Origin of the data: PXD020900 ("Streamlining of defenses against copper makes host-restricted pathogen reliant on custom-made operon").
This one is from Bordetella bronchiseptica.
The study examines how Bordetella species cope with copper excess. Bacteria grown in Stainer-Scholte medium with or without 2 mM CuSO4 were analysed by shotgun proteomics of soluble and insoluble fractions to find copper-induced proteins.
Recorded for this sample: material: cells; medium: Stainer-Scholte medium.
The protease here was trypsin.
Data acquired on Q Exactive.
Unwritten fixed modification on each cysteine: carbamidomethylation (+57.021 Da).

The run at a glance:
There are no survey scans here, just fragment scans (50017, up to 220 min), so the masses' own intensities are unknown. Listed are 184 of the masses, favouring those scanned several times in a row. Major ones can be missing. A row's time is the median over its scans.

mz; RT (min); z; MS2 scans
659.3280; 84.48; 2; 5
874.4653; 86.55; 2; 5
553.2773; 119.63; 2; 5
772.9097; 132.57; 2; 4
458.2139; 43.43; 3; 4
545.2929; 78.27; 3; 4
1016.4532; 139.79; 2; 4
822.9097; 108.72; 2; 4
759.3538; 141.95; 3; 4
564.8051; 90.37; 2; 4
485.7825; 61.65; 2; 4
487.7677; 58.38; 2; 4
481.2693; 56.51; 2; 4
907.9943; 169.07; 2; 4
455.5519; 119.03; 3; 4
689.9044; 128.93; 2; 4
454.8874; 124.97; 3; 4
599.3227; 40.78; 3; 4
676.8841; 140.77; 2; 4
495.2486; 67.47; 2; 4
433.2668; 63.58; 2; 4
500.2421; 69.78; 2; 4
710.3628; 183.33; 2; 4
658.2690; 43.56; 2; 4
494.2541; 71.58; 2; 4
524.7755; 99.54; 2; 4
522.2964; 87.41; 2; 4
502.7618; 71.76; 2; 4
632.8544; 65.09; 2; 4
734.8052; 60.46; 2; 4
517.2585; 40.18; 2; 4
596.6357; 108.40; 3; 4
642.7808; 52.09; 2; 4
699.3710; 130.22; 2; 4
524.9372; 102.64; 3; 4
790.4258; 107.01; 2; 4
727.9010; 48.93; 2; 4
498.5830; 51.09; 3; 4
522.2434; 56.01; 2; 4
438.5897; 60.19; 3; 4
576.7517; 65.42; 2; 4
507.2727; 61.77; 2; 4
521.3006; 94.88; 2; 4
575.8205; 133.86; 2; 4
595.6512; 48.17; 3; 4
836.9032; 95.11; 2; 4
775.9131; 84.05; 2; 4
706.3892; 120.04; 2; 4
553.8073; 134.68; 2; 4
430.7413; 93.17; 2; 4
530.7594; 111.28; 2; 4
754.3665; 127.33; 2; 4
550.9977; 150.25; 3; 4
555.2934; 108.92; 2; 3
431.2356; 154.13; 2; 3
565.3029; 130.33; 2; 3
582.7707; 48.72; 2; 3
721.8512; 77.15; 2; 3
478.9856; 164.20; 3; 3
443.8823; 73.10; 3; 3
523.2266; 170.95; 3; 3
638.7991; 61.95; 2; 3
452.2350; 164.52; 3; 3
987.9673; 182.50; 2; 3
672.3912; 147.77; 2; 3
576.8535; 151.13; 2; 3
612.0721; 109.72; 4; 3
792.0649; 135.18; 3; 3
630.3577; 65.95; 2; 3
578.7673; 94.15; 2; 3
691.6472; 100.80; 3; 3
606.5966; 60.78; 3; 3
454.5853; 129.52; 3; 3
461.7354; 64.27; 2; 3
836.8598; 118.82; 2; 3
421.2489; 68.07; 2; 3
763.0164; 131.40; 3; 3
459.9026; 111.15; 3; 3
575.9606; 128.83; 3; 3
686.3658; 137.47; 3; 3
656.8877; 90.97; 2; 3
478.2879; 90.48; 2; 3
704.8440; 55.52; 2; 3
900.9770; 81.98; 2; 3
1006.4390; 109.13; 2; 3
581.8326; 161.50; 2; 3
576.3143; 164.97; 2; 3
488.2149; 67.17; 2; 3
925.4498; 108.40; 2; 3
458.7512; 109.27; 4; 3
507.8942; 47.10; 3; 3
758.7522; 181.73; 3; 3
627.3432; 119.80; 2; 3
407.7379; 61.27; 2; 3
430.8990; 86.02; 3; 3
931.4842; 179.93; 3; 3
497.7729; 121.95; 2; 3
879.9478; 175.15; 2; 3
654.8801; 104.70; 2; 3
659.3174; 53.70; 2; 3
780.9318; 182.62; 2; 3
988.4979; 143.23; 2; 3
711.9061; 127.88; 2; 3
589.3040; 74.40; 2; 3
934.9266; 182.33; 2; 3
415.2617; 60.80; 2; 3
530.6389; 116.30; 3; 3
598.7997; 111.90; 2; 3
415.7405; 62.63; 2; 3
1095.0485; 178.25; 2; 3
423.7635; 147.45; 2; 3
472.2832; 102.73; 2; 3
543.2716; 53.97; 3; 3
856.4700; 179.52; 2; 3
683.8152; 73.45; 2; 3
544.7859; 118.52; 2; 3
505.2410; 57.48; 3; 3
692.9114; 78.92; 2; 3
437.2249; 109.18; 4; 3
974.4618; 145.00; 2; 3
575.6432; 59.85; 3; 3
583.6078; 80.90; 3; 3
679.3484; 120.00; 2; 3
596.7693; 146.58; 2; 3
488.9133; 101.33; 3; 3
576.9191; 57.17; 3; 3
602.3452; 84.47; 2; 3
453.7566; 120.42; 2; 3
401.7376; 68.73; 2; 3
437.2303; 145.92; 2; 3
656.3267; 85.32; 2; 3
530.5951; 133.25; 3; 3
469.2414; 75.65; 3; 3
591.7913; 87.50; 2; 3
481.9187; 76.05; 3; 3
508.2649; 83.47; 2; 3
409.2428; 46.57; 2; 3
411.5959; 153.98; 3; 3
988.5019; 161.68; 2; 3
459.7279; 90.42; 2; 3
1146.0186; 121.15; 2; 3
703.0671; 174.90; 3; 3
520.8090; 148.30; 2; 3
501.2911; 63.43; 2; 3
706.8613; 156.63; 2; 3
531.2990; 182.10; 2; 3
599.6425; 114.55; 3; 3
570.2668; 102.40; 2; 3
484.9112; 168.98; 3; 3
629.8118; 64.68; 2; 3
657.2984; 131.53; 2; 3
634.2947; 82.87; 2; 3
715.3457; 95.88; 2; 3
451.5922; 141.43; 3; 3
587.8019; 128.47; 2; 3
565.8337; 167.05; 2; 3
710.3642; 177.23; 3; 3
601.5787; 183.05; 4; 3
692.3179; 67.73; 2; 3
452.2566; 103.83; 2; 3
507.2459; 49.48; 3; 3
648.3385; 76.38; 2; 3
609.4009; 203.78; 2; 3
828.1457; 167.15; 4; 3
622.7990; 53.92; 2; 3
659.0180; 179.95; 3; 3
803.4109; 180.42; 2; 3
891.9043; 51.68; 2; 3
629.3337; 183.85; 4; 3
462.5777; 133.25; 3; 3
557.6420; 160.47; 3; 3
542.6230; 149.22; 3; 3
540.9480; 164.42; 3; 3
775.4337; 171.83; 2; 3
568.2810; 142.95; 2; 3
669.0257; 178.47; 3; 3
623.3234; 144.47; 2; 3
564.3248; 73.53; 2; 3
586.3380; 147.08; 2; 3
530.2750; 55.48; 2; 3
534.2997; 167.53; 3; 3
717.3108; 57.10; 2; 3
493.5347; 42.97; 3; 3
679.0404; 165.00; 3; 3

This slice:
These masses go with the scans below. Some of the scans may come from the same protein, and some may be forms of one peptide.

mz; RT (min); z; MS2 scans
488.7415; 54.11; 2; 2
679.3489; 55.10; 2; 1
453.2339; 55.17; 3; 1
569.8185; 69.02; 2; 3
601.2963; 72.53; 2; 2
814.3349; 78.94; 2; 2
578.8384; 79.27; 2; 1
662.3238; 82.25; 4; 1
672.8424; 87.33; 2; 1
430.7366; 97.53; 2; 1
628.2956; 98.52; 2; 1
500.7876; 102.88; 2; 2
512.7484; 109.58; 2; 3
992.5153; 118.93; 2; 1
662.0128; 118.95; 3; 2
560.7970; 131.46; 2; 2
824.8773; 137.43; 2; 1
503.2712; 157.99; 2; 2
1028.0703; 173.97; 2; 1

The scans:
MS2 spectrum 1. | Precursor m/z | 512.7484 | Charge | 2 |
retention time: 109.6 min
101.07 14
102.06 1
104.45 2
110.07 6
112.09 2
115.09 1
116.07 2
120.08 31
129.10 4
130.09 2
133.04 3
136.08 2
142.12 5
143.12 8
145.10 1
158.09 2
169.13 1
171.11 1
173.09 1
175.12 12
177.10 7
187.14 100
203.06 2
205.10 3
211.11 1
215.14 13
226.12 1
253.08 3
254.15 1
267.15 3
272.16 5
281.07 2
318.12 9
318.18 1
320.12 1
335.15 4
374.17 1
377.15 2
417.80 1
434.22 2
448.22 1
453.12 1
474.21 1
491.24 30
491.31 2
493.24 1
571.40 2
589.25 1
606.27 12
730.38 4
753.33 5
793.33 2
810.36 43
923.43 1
Candidates, best first:
* TLGFDGVCR, 0.99
Protein: Argininosuccinate lyase (argH, Q7WJI7)
Fragment matches: 175.12: y1; 335.15: y2; 434.22: y3; 491.24: y4; 606.27: y5; 753.33: y6; 810.36: y7; 215.14: b2; 272.16: b3; 158.09: y1-NH3; 318.12: y2-NH3; 474.21: y4-NH3; 793.33: y7-NH3; 254.15: b3-H2O; 187.14: a2; 143.12: internal LG-CO; 171.11: internal LG; 177.10: internal GF-CO; 205.10: internal GF; 318.18: internal LGF; 320.12: internal GFD; 377.15: internal GFDG; 112.09: immonium R-NH3; 120.08: immonium F; 133.04: immonium C(cam)

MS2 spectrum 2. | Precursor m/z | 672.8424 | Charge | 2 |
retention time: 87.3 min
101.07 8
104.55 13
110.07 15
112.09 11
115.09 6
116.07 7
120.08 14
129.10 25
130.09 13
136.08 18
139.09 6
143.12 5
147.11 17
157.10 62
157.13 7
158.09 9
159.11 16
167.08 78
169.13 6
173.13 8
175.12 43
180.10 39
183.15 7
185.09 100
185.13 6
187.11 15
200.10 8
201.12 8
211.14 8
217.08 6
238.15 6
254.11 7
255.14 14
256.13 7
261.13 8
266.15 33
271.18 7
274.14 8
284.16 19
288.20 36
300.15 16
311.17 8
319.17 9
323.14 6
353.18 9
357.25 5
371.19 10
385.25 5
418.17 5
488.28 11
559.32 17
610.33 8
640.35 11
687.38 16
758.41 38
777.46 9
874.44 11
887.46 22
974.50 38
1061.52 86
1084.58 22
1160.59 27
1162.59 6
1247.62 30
Candidates, best first:
* PSVSSEAQAAELR, 0.99
Protein: Sporulation and cell division repeat protein (L490_2401, A0ABR4RHF1)
Fragment matches: 175.12: y1; 288.20: y2; 488.28: y4; 559.32: y5; 687.38: y6; 758.41: y7; 887.46: y8; 974.50: y9; 1061.52: y10; 1160.59: y11; 1247.62: y12; 185.09: b2; 284.16: b3; 371.19: b4; 158.09: y1-NH3; 271.18: y2-NH3; 167.08: b2-H2O; 266.15: b3-H2O; 353.18: b4-H2O; 157.10: a2; 159.11: internal SV-CO; 187.11: internal SV; 200.10: internal AQ; 217.08: internal SE; 256.13: internal SVS-H2O; 274.14: internal SVS; 101.07: immonium Q; 112.09: immonium R-NH3

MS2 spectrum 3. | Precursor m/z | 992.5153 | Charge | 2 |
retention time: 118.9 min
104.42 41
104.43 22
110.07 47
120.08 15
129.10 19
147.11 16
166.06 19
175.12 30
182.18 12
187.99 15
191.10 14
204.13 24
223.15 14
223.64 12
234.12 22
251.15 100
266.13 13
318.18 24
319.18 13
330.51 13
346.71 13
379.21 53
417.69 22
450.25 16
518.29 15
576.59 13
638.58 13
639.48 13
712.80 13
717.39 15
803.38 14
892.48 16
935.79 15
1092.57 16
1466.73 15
Candidates, best first:
* LHQAGVTNAFVEQASINGK, 0.99
Protein: Sporulation and cell division repeat protein (L490_2401, A0ABR4RHF1)
Fragment matches: 147.11: y1; 204.13: y2; 318.18: y3; 518.29: y5; 717.39: y7; 1092.57: y10; 251.15: b2; 379.21: b3; 450.25: b4; 1466.73: b14; 129.10: y1-H2O; 223.15: a2; 266.13: internal HQ; 110.07: immonium H; 120.08: immonium F

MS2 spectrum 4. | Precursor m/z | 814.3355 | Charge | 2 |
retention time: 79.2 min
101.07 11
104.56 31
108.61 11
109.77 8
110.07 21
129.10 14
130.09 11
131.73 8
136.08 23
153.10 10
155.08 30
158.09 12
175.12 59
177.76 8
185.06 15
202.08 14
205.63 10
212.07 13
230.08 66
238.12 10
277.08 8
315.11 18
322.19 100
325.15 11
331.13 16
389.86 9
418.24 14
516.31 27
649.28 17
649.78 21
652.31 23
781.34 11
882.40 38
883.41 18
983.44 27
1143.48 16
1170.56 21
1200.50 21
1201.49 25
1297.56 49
Candidates, best first:
* DNTPGCTTESQDFR, 0.99
Protein: thioredoxin-dependent peroxiredoxin (L490_1715, A0ABR4RG11)
Fragment matches: 175.12: y1; 322.19: y2; 652.31: y5; 882.40: y7; 983.44: y8; 1143.48: y9; 1200.50: y10; 1297.56: y11; 649.28: y11++; 230.08: b2; 331.13: b3; 158.09: y1-NH3; 212.07: b2-H2O; 202.08: a2; 155.08: internal PG; 315.11: internal PGC; 101.07: immonium Q; 649.78: y11++ isotope; 1201.49: y10 isotope

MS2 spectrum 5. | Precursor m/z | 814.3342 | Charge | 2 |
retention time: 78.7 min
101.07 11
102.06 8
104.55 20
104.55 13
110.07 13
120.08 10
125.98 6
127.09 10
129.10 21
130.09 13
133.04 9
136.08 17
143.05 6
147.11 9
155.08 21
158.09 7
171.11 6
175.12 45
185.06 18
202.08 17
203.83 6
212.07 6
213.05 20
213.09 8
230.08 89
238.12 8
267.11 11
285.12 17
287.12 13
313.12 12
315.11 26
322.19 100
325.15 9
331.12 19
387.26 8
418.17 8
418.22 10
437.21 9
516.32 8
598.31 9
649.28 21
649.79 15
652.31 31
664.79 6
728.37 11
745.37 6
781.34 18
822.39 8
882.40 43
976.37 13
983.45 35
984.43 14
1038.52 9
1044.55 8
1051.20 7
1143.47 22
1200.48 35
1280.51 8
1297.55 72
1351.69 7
Same precursor as scan 4. The peaks in common include that scan's y2, y5, y7, y8, y9, y10, y11 and y11++.
Candidates, best first:
* DNTPGCTTESQDFR, 0.99
Protein: thioredoxin-dependent peroxiredoxin (L490_1715, A0ABR4RG11)
Fragment matches: 175.12: y1; 322.19: y2; 437.21: y3; 652.31: y5; 781.34: y6; 882.40: y7; 983.45: y8; 1143.47: y9; 1200.48: y10; 1297.55: y11; 649.28: y11++; 230.08: b2; 331.12: b3; 976.37: b9; 158.09: y1-NH3; 1280.51: y11-NH3; 212.07: b2-H2O; 213.05: b2-NH3; 313.12: b3-H2O; 202.08: a2; 127.09: internal PG-CO; 155.08: internal PG; 315.11: internal PGC; 101.07: immonium Q; 102.06: immonium E; 120.08: immonium F; 133.04: immonium C(cam)

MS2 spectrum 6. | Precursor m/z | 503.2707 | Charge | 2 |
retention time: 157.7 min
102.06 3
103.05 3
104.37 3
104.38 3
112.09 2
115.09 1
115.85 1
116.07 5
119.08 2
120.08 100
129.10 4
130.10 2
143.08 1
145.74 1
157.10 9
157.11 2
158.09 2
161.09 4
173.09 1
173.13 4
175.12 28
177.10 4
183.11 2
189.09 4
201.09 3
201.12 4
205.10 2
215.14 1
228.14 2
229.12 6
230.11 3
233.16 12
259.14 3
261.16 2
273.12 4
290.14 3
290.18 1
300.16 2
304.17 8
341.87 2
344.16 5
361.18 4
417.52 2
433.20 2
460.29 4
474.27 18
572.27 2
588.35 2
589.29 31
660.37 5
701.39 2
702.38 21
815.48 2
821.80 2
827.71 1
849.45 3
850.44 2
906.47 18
Candidates, best first:
* VGFIDLADR, 0.99
Protein: Argininosuccinate lyase (argH, Q7WJI7)
Fragment matches: 175.12: y1; 290.14: y2; 361.18: y3; 474.27: y4; 589.29: y5; 702.38: y6; 849.45: y7; 906.47: y8; 157.10: b2; 304.17: b3; 157.11: y1-H2O; 158.09: y1-NH3; 273.12: y2-NH3; 344.16: y3-NH3; 572.27: y5-NH3; 129.10: a2; 177.10: internal GF-CO; 201.12: internal ID-CO; 205.10: internal GF; 229.12: internal ID; 233.16: internal FI-CO; 261.16: internal FI; 300.16: internal DLA; 112.09: immonium R-NH3; 120.08: immonium F

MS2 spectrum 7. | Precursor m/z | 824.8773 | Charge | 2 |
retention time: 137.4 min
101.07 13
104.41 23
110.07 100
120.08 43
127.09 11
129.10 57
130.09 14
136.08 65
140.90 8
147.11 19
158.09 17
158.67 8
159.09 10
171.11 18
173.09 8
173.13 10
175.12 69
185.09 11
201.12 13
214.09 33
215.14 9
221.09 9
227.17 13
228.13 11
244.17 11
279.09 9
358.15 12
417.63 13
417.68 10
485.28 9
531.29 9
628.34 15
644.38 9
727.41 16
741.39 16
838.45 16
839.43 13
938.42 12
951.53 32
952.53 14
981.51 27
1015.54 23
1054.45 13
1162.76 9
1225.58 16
Candidates, best first: unknown

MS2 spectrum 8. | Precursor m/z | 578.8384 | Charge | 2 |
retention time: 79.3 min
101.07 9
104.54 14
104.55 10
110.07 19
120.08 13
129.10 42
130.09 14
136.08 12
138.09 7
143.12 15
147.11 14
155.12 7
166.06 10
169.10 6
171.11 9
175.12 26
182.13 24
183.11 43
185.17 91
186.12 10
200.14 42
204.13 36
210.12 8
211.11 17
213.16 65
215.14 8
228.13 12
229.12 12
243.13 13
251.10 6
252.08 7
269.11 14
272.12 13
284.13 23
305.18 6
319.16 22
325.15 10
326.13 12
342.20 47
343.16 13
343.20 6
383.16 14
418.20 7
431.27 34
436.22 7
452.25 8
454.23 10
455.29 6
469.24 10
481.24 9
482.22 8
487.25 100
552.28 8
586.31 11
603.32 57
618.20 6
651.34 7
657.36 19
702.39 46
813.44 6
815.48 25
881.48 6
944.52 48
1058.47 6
Candidates, best first:
* LVELVGDAGKR, 0.99
Protein: Argininosuccinate lyase (argH, Q7WJI7)
Fragment matches: 175.12: y1; 431.27: y4; 603.32: y6; 702.39: y7; 815.48: y8; 944.52: y9; 213.16: b2; 342.20: b3; 455.29: b4; 185.17: a2; 272.12: internal VGD
Probably mixed in: QVDGVAVPADGK (2+, m/z 578.30): 147.11: y1; 204.13: y2; 228.13: b2; 319.16: y3; 343.16: b3; 487.25: y5; 657.36: y7; 813.44: y9

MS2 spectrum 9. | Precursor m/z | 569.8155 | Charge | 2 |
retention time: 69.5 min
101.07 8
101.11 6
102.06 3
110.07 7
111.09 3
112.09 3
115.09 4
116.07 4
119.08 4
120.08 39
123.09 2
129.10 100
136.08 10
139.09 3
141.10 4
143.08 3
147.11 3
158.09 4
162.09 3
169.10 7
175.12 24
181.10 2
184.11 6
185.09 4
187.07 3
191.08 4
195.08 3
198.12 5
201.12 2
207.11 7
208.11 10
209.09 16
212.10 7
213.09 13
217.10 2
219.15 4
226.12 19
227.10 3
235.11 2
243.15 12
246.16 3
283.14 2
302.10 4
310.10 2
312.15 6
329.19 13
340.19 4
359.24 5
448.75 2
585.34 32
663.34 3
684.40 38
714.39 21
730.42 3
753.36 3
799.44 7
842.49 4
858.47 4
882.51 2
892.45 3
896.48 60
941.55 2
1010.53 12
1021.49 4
Candidates, best first:
* KNPDVPELAR, 0.99
Protein: Argininosuccinate lyase (argH, Q7WJI7)
Fragment matches: 175.12: y1; 246.16: y2; 359.24: y3; 585.34: y5; 684.40: y6; 896.48: y8; 448.75: y8++; 1010.53: y9; 243.15: b2; 158.09: y1-NH3; 226.12: b2-NH3; 101.11: a1; 312.15: internal PDV; 340.19: internal PEL; 102.06: immonium E; 112.09: immonium R-NH3

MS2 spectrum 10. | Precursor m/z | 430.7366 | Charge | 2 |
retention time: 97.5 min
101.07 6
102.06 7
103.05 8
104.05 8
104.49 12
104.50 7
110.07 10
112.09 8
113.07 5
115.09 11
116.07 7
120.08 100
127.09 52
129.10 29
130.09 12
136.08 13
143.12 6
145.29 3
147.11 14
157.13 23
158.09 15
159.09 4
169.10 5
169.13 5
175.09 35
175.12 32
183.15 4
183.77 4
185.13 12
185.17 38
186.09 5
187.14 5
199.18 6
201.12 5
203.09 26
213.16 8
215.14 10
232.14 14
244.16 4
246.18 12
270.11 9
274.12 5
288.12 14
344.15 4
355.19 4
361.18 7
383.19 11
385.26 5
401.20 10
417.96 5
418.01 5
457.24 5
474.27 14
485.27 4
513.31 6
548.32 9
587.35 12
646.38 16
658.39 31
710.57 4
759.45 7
Candidates, best first:
* AMALLEGR, 0.99
Protein: Sporulation and cell division repeat protein (L490_2401, A0ABR4RHF1)
Fragment matches: 175.12: y1; 232.14: y2; 361.18: y3; 474.27: y4; 587.35: y5; 658.39: y6; 203.09: b2; 274.12: b3; 158.09: y1-NH3; 344.15: y3-NH3; 457.24: y4-NH3; 175.09: a2; 102.06: immonium E; 104.05: immonium M; 112.09: immonium R-NH3

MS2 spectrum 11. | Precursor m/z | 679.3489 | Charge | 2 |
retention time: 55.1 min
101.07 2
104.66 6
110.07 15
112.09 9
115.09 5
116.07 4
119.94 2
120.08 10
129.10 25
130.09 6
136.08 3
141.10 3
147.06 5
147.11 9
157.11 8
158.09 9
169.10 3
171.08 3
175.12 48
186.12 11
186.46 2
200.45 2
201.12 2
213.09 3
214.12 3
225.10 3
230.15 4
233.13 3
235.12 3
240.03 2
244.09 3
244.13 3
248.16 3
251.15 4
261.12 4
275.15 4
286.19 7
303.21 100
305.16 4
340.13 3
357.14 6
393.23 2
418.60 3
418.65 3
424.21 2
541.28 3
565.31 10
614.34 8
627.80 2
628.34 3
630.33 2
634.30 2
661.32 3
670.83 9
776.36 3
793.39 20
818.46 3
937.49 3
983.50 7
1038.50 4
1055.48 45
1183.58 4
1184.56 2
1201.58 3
Candidates, best first:
* RYTASVDFDKR, 0.99
Protein: Argininosuccinate lyase (argH, Q7WJI7)
Fragment matches: 175.12: y1; 303.21: y2; 565.31: y4; 937.49: y8; 1201.58: y10; 793.39: b7; 1055.48: b9; 1183.58: b10; 157.11: y1-H2O; 158.09: y1-NH3; 286.19: y2-NH3; 1184.56: y10-NH3; 776.36: b7-NH3; 393.23: a3; 670.83: prec-NH3++; 244.13: internal DK; 112.09: immonium R-NH3; 120.08: immonium F; 136.08: immonium Y

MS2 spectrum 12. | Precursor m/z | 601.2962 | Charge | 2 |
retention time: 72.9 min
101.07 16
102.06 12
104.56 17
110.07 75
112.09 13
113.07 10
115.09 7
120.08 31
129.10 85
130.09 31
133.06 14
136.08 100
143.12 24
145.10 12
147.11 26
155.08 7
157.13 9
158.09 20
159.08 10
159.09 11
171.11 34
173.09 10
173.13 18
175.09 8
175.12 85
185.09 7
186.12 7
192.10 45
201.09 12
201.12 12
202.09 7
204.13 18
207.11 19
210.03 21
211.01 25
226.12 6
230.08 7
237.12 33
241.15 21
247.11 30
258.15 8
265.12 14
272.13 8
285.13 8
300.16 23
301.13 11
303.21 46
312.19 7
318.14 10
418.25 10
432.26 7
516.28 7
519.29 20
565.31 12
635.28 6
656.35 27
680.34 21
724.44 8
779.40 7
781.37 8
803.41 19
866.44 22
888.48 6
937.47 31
Compared with scan 11, this peptide measures about 156.11 Da lighter. The peaks in common include scan 11's y1, y2, y4 and y8.
Candidates, best first:
* YTASVDFDKR, 0.99
Protein: Argininosuccinate lyase (argH, Q7WJI7)
Fragment matches: 175.12: y1; 303.21: y2; 565.31: y4; 680.34: y5; 779.40: y6; 866.44: y7; 937.47: y8; 265.12: b2; 158.09: y1-NH3; 247.11: b2-H2O; 318.14: b3-H2O; 237.12: a2; 258.15: internal ASV; 112.09: immonium R-NH3; 120.08: immonium F; 136.08: immonium Y
Probably mixed in: VAEVFHSVASR (2+, m/z 601.32): 171.11: b2; 300.16: b3; 432.26: y4; 519.29: y5; 656.35: y6; 803.41: y7

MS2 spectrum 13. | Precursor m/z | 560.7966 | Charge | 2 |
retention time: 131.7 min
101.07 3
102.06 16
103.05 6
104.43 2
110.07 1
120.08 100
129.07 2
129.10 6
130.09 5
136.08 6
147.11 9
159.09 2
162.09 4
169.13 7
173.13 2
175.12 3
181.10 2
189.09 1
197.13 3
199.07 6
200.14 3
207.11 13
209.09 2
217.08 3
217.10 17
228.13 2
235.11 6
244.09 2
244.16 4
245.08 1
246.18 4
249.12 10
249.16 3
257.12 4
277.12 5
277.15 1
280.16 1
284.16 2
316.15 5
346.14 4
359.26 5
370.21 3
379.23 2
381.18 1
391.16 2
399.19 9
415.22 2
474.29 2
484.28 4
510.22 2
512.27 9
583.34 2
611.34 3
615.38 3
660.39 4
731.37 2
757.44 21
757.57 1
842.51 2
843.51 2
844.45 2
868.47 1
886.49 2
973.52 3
Candidates, best first:
* FSEPVSDLVK, 0.99
Protein: Argininosuccinate lyase (argH, Q7WJI7)
Fragment matches: 147.11: y1; 246.18: y2; 359.26: y3; 474.29: y4; 660.39: y6; 757.44: y7; 379.23: y7++; 886.49: y8; 973.52: y9; 235.11: b2; 129.10: y1-H2O; 130.09: y1-NH3; 868.47: y8-H2O; 217.10: b2-H2O; 346.14: b3-H2O; 207.11: a2; 169.13: internal PV-CO; 189.09: internal SE-CO; 197.13: internal PV; 199.07: internal SE-H2O; 217.08: internal SE; 284.16: internal PVS; 316.15: internal SDL; 399.19: internal PVSD; 415.22: internal VSDL; 512.27: internal PVSDL; 611.34: internal PVSDLV; 102.06: immonium E; 120.08: immonium F

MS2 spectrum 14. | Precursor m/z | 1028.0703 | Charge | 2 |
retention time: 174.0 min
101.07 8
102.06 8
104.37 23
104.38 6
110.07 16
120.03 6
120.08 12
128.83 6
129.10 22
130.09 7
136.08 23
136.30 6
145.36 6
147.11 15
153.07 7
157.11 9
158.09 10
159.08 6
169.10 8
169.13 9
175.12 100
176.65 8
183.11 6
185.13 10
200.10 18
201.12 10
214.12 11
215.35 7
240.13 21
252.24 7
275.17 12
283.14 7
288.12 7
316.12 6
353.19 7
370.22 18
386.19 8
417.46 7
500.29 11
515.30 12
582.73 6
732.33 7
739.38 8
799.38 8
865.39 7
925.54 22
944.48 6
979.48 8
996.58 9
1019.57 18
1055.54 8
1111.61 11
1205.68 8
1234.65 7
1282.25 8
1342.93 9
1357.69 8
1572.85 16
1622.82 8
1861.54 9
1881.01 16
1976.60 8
Candidates, best first:
* VNRLPLGAAALAGTSYPIDR, 0.90
Protein: Argininosuccinate lyase (argH, Q7WJI7)
Fragment matches: 175.12: y1; 500.29: y4; 979.48: y9; 1234.65: y12; 1572.85: y16; 214.12: b2; 370.22: b3; 1881.01: b19; 157.11: y1-H2O; 158.09: y1-NH3; 353.19: b3-NH3; 1019.57: prec-NH3++; 200.10: internal GAA; 136.08: immonium Y

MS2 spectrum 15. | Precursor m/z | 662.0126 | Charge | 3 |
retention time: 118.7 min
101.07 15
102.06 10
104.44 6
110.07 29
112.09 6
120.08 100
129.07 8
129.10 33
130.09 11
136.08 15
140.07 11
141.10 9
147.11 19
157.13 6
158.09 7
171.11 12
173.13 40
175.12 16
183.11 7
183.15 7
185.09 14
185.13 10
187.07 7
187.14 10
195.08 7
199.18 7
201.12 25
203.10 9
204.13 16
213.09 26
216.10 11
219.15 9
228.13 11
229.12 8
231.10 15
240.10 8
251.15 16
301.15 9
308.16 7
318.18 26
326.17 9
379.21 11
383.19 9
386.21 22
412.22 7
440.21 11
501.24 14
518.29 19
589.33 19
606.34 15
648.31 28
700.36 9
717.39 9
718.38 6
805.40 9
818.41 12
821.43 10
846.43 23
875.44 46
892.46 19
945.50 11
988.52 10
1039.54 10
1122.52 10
Same neutral mass as scan 3, at another charge and at about the same time. The peaks in common include scan 3's b2, b3, y1, y2, y3, y5 and y7.
Candidates, best first:
* LHQAGVTNAFVEQASINGK, 0.99
Protein: Sporulation and cell division repeat protein (L490_2401, A0ABR4RHF1)
Fragment matches: 147.11: y1; 204.13: y2; 318.18: y3; 518.29: y5; 589.33: y6; 717.39: y7; 846.43: y8; 945.50: y9; 251.15: b2; 379.21: b3; 606.34: b6; 821.43: b8; 892.46: b9; 1039.54: b10; 129.10: y1-H2O; 130.09: y1-NH3; 301.15: y3-NH3; 700.36: y7-NH3; 875.44: b9-NH3; 129.07: internal AG; 173.13: internal VT-CO; 183.11: internal VT-H2O; 201.12: internal VT; 216.10: internal TN; 228.13: internal IN; 229.12: internal VE; 101.07: immonium Q; 102.06: immonium E; 110.07: immonium H; 120.08: immonium F

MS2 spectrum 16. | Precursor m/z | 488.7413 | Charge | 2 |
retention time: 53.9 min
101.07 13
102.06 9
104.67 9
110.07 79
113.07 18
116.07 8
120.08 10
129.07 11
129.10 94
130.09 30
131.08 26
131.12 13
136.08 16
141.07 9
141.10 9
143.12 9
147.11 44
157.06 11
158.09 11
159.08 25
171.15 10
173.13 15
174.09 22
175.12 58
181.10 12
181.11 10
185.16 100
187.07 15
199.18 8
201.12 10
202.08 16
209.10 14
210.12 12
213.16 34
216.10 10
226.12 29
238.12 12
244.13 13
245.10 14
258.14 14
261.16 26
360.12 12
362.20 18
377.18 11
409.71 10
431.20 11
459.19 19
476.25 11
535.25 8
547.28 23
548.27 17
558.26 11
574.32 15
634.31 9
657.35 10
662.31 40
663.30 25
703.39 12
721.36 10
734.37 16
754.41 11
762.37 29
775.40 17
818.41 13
Candidates, best first:
* NSLDAVSDR, 0.90
* GTPM[Oxidation]DVVNK, 0.05
More than one sequence is compatible with the scan.
Protein: Argininosuccinate lyase (argH, Q7WJI7)
Fragment matches (top candidate): 175.12: y1; 377.18: y3; 476.25: y4; 547.28: y5; 662.31: y6; 775.40: y7; 202.08: b2; 158.09: y1-NH3; 174.09: a2
Probably mixed in: LVVDADSQK (2+, m/z 487.76): 147.11: y1; 213.16: b2; 362.20: y3; 548.27: y5; 663.30: y6; 762.37: y7

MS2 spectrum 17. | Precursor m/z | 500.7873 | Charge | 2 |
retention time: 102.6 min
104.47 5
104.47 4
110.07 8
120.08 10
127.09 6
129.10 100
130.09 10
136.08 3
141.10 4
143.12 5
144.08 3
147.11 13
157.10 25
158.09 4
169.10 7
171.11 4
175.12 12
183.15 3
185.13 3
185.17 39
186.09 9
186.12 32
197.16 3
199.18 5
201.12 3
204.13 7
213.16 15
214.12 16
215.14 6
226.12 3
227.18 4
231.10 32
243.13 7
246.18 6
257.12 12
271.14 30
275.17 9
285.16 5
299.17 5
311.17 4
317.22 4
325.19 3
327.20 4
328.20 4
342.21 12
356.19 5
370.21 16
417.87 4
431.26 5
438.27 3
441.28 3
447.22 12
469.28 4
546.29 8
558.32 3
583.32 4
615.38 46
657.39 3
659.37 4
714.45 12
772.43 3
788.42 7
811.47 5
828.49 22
Relative to scan 8, the neutral mass is about 156.10 Da lighter. Recurring here: that scan's b2. Moved by the same mass: scan 8's y4 to 275.17 (y3 here), y6 to 447.22 (y5 here), y7 to 546.29 (y6 here), y8 to 659.37 (y7 here), y9 to 788.42 (y8 here).
Candidates, best first:
* LVELVGDAGK, 0.99
Protein: Argininosuccinate lyase (argH, Q7WJI7)
Fragment matches: 147.11: y1; 204.13: y2; 275.17: y3; 447.22: y5; 546.29: y6; 659.37: y7; 788.42: y8; 213.16: b2; 129.10: y1-H2O; 130.09: y1-NH3; 186.12: y2-H2O; 185.17: a2

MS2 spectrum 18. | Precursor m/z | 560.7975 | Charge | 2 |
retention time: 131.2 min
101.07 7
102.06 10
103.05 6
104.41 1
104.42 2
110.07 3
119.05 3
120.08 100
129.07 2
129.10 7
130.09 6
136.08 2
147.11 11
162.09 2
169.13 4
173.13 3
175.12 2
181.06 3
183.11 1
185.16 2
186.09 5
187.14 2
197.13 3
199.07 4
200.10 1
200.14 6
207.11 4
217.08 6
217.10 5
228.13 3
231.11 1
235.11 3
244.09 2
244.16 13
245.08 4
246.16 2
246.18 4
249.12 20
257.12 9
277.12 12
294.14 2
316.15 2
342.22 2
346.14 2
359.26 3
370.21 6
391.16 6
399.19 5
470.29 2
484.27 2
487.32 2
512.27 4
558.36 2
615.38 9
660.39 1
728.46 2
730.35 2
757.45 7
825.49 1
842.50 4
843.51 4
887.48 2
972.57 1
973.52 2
Same precursor as scan 13. The peaks in common include scan 13's b2, y1, y2, y3, y6, y7 and y9.
Candidates, best first:
* FSEPVSDLVK, 0.99
Protein: Argininosuccinate lyase (argH, Q7WJI7)
Fragment matches: 147.11: y1; 246.18: y2; 359.26: y3; 660.39: y6; 757.45: y7; 973.52: y9; 235.11: b2; 129.10: y1-H2O; 130.09: y1-NH3; 346.14: b3-H2O; 207.11: a2; 169.13: internal PV-CO; 197.13: internal PV; 316.15: internal SDL; 399.19: internal PVSD; 512.27: internal PVSDL; 102.06: immonium E; 120.08: immonium F
Probably mixed in: FENIGAQLVK (2+, m/z 559.81): 277.12: b2; 391.16: b3; 487.32: y4; 558.36: y5; 615.38: y6; 728.46: y7

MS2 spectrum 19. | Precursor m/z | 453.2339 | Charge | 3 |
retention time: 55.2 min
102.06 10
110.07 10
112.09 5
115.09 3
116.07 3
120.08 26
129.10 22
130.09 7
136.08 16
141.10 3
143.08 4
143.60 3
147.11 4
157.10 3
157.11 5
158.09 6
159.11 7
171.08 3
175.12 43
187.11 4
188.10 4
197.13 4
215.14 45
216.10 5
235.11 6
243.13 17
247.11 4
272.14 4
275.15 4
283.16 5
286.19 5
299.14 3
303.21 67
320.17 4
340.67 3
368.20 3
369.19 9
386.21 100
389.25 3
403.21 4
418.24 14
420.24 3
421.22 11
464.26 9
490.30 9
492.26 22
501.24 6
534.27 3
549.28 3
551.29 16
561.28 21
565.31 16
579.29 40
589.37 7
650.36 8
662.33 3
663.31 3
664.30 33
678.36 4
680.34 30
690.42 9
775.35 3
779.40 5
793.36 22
The same neutral mass as scan 11, at another charge and at about the same time. The peaks in common include scan 11's y1, y2 and y4.
Candidates, best first:
* RYTASVDFDKR, 0.99
Protein: Argininosuccinate lyase (argH, Q7WJI7)
Fragment matches: 175.12: y1; 303.21: y2; 418.24: y3; 565.31: y4; 283.16: y4++; 680.34: y5; 340.67: y5++; 779.40: y6; 320.17: b2; 421.22: b3; 492.26: b4; 579.29: b5; 678.36: b6; 157.11: y1-H2O; 158.09: y1-NH3; 286.19: y2-NH3; 143.60: y2-NH3++; 663.31: y5-NH3; 403.21: b3-H2O; 561.28: b5-H2O; 464.26: a4; 551.29: a5; 650.36: a6; 159.11: internal SV-CO; 187.11: internal SV; 112.09: immonium R-NH3; 120.08: immonium F; 136.08: immonium Y

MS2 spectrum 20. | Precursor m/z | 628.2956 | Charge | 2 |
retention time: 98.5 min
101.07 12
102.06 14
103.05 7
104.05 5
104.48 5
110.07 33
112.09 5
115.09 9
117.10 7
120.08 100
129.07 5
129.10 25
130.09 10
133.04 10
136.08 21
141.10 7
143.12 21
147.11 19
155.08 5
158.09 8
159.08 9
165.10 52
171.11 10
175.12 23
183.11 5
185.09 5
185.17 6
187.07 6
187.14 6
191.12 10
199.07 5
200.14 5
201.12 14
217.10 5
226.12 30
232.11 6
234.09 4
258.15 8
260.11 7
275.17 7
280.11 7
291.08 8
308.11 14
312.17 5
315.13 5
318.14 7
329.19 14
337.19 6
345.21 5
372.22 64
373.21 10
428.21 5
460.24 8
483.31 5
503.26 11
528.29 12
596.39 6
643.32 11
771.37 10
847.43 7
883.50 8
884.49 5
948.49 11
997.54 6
Candidates, best first:
* FCTGSSIMPQK, 0.99
Protein: Argininosuccinate lyase (argH, Q7WJI7)
Fragment matches: 147.11: y1; 275.17: y2; 372.22: y3; 503.26: y4; 847.43: y8; 948.49: y9; 308.11: b2; 129.10: y1-H2O; 130.09: y1-NH3; 258.15: y2-NH3; 280.11: a2; 101.07: immonium Q; 104.05: immonium M; 120.08: immonium F; 133.04: immonium C(cam)
Probably mixed in: RQVVLTGENLQDAQPGR (3+, m/z 627.67): 175.12: y1; 329.19: y3; 483.31: b4; 528.29: y5; 596.39: b5; 643.32: y6; 771.37: y7; 883.50: b8; 997.54: b9

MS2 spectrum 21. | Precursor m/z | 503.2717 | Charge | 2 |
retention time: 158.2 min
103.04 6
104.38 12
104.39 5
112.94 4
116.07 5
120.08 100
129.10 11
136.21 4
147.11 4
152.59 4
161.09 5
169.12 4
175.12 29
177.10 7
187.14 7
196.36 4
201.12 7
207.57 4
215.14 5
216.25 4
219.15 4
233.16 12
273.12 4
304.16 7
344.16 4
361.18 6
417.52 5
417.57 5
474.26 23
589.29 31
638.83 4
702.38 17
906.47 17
The same precursor as scan 6. The peaks in common include scan 6's b3, y1, y3, y4, y5, y6 and y8.
Candidates, best first:
* VGFIDLADR, 0.99
Protein: Argininosuccinate lyase (argH, Q7WJI7)
Fragment matches: 175.12: y1; 361.18: y3; 474.26: y4; 589.29: y5; 702.38: y6; 906.47: y8; 304.16: b3; 273.12: y2-NH3; 344.16: y3-NH3; 129.10: a2; 120.08: immonium F

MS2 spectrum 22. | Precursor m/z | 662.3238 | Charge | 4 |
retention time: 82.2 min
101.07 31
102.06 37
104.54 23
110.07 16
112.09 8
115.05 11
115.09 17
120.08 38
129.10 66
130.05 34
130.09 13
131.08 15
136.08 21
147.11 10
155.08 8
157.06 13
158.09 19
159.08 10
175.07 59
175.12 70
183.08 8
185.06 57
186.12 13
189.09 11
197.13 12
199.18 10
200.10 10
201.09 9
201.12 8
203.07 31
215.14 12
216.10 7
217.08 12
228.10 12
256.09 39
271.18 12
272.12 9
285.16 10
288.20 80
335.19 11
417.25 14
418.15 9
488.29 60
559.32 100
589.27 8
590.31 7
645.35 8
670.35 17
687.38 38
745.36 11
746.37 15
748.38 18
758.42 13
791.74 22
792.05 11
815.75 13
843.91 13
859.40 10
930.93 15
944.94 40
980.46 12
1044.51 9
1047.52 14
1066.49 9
Compared with scan 2, the neutral mass is about 1301.60 Da heavier. Recurring here: scan 2's y1, y2, y4, y5, y6 and y7.
Candidates, best first:
* DSASETQSSRPRPSVSSEAQAAELR, 0.90
Protein: Sporulation and cell division repeat protein (L490_2401, A0ABR4RHF1)
Fragment matches: 175.12: y1; 288.20: y2; 417.25: y3; 488.29: y4; 559.32: y5; 687.38: y6; 758.42: y7; 791.74: y22+++; 203.07: b2; 944.94: b18++; 980.46: b19++; 158.09: y1-NH3; 271.18: y2-NH3; 670.35: y6-NH3; 335.19: y6-H2O++; 1044.51: y10-NH3; 185.06: b2-H2O; 256.09: b3-H2O; 175.07: a2; 131.08: internal SA-CO; 159.08: internal SA; 183.08: internal EA-H2O; 189.09: internal SE-CO; 200.10: internal AQ; 201.09: internal EA; 216.10: internal QS; 217.08: internal SE; 272.12: internal AAE; 101.07: immonium Q; 102.06: immonium E; 112.09: immonium R-NH3

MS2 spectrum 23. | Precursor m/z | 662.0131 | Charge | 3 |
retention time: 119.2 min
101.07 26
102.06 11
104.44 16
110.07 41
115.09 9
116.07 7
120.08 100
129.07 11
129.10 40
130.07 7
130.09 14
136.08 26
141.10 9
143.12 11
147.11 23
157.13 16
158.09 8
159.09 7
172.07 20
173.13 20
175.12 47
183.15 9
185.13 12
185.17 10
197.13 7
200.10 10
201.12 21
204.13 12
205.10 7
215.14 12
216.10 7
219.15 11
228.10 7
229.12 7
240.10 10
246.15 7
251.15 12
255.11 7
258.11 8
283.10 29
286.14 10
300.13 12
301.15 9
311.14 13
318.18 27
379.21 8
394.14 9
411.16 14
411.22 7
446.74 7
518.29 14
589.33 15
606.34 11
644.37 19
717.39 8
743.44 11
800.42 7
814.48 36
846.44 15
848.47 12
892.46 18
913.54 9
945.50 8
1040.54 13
The same neutral mass as scan 3, in a different charge state and at about the same time. Shared peaks include scan 3's b2, b3, y1, y2, y3, y5 and y7.
Candidates, best first:
* LHQAGVTNAFVEQASINGK, 0.99
Protein: Sporulation and cell division repeat protein (L490_2401, A0ABR4RHF1)
Fragment matches: 147.11: y1; 204.13: y2; 318.18: y3; 518.29: y5; 589.33: y6; 717.39: y7; 846.44: y8; 945.50: y9; 251.15: b2; 379.21: b3; 606.34: b6; 411.22: b8++; 892.46: b9; 446.74: b9++; 129.10: y1-H2O; 130.09: y1-NH3; 301.15: y3-NH3; 101.07: immonium Q; 102.06: immonium E; 110.07: immonium H; 120.08: immonium F

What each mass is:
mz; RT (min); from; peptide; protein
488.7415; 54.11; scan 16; NSLDAVSDR; argH
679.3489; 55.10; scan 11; RYTASVDFDKR; argH
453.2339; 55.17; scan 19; RYTASVDFDKR; argH
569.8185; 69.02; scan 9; KNPDVPELAR; argH
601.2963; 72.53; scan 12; YTASVDFDKR; argH
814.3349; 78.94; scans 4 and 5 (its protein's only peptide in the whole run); DNTPGCTTESQDFR; thioredoxin-dependent peroxiredoxin (A0ABR4RG11) (rests on one peptide)
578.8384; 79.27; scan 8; LVELVGDAGKR; argH
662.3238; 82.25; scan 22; DSASETQSSRPRPSVSSEAQAAELR; Sporulation and cell division repeat protein (A0ABR4RHF1)
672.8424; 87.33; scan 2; PSVSSEAQAAELR; Sporulation and cell division repeat protein (A0ABR4RHF1)
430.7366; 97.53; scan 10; AMALLEGR; Sporulation and cell division repeat protein (A0ABR4RHF1)
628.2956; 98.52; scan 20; FCTGSSIMPQK; argH
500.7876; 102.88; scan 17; LVELVGDAGK; argH
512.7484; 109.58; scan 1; TLGFDGVCR; argH
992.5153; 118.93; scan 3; LHQAGVTNAFVEQASINGK; Sporulation and cell division repeat protein (A0ABR4RHF1)
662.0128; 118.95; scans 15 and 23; LHQAGVTNAFVEQASINGK; Sporulation and cell division repeat protein (A0ABR4RHF1)
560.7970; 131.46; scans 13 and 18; FSEPVSDLVK; argH
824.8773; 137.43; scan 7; unassigned; -
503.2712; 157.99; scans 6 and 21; VGFIDLADR; argH
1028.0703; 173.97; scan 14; VNRLPLGAAALAGTSYPIDR; argH

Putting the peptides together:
- Scans 1, 6, 8, 9, 11, 12, 13, 14, 16, 17, 18, 19, 20 and 21: 11 peptides of Argininosuccinate lyase (argH, Q7WJI7). These scans cover residues 23-43, 106-116, 204-223, 229-246 and 278-307 of its 473 residues.
- Scans 2, 3, 10, 15, 22 and 23: 4 peptides of Sporulation and cell division repeat protein (L490_2401, A0ABR4RHF1). These scans cover residues 8-32, 180-187 and 223-241 of its 277 residues.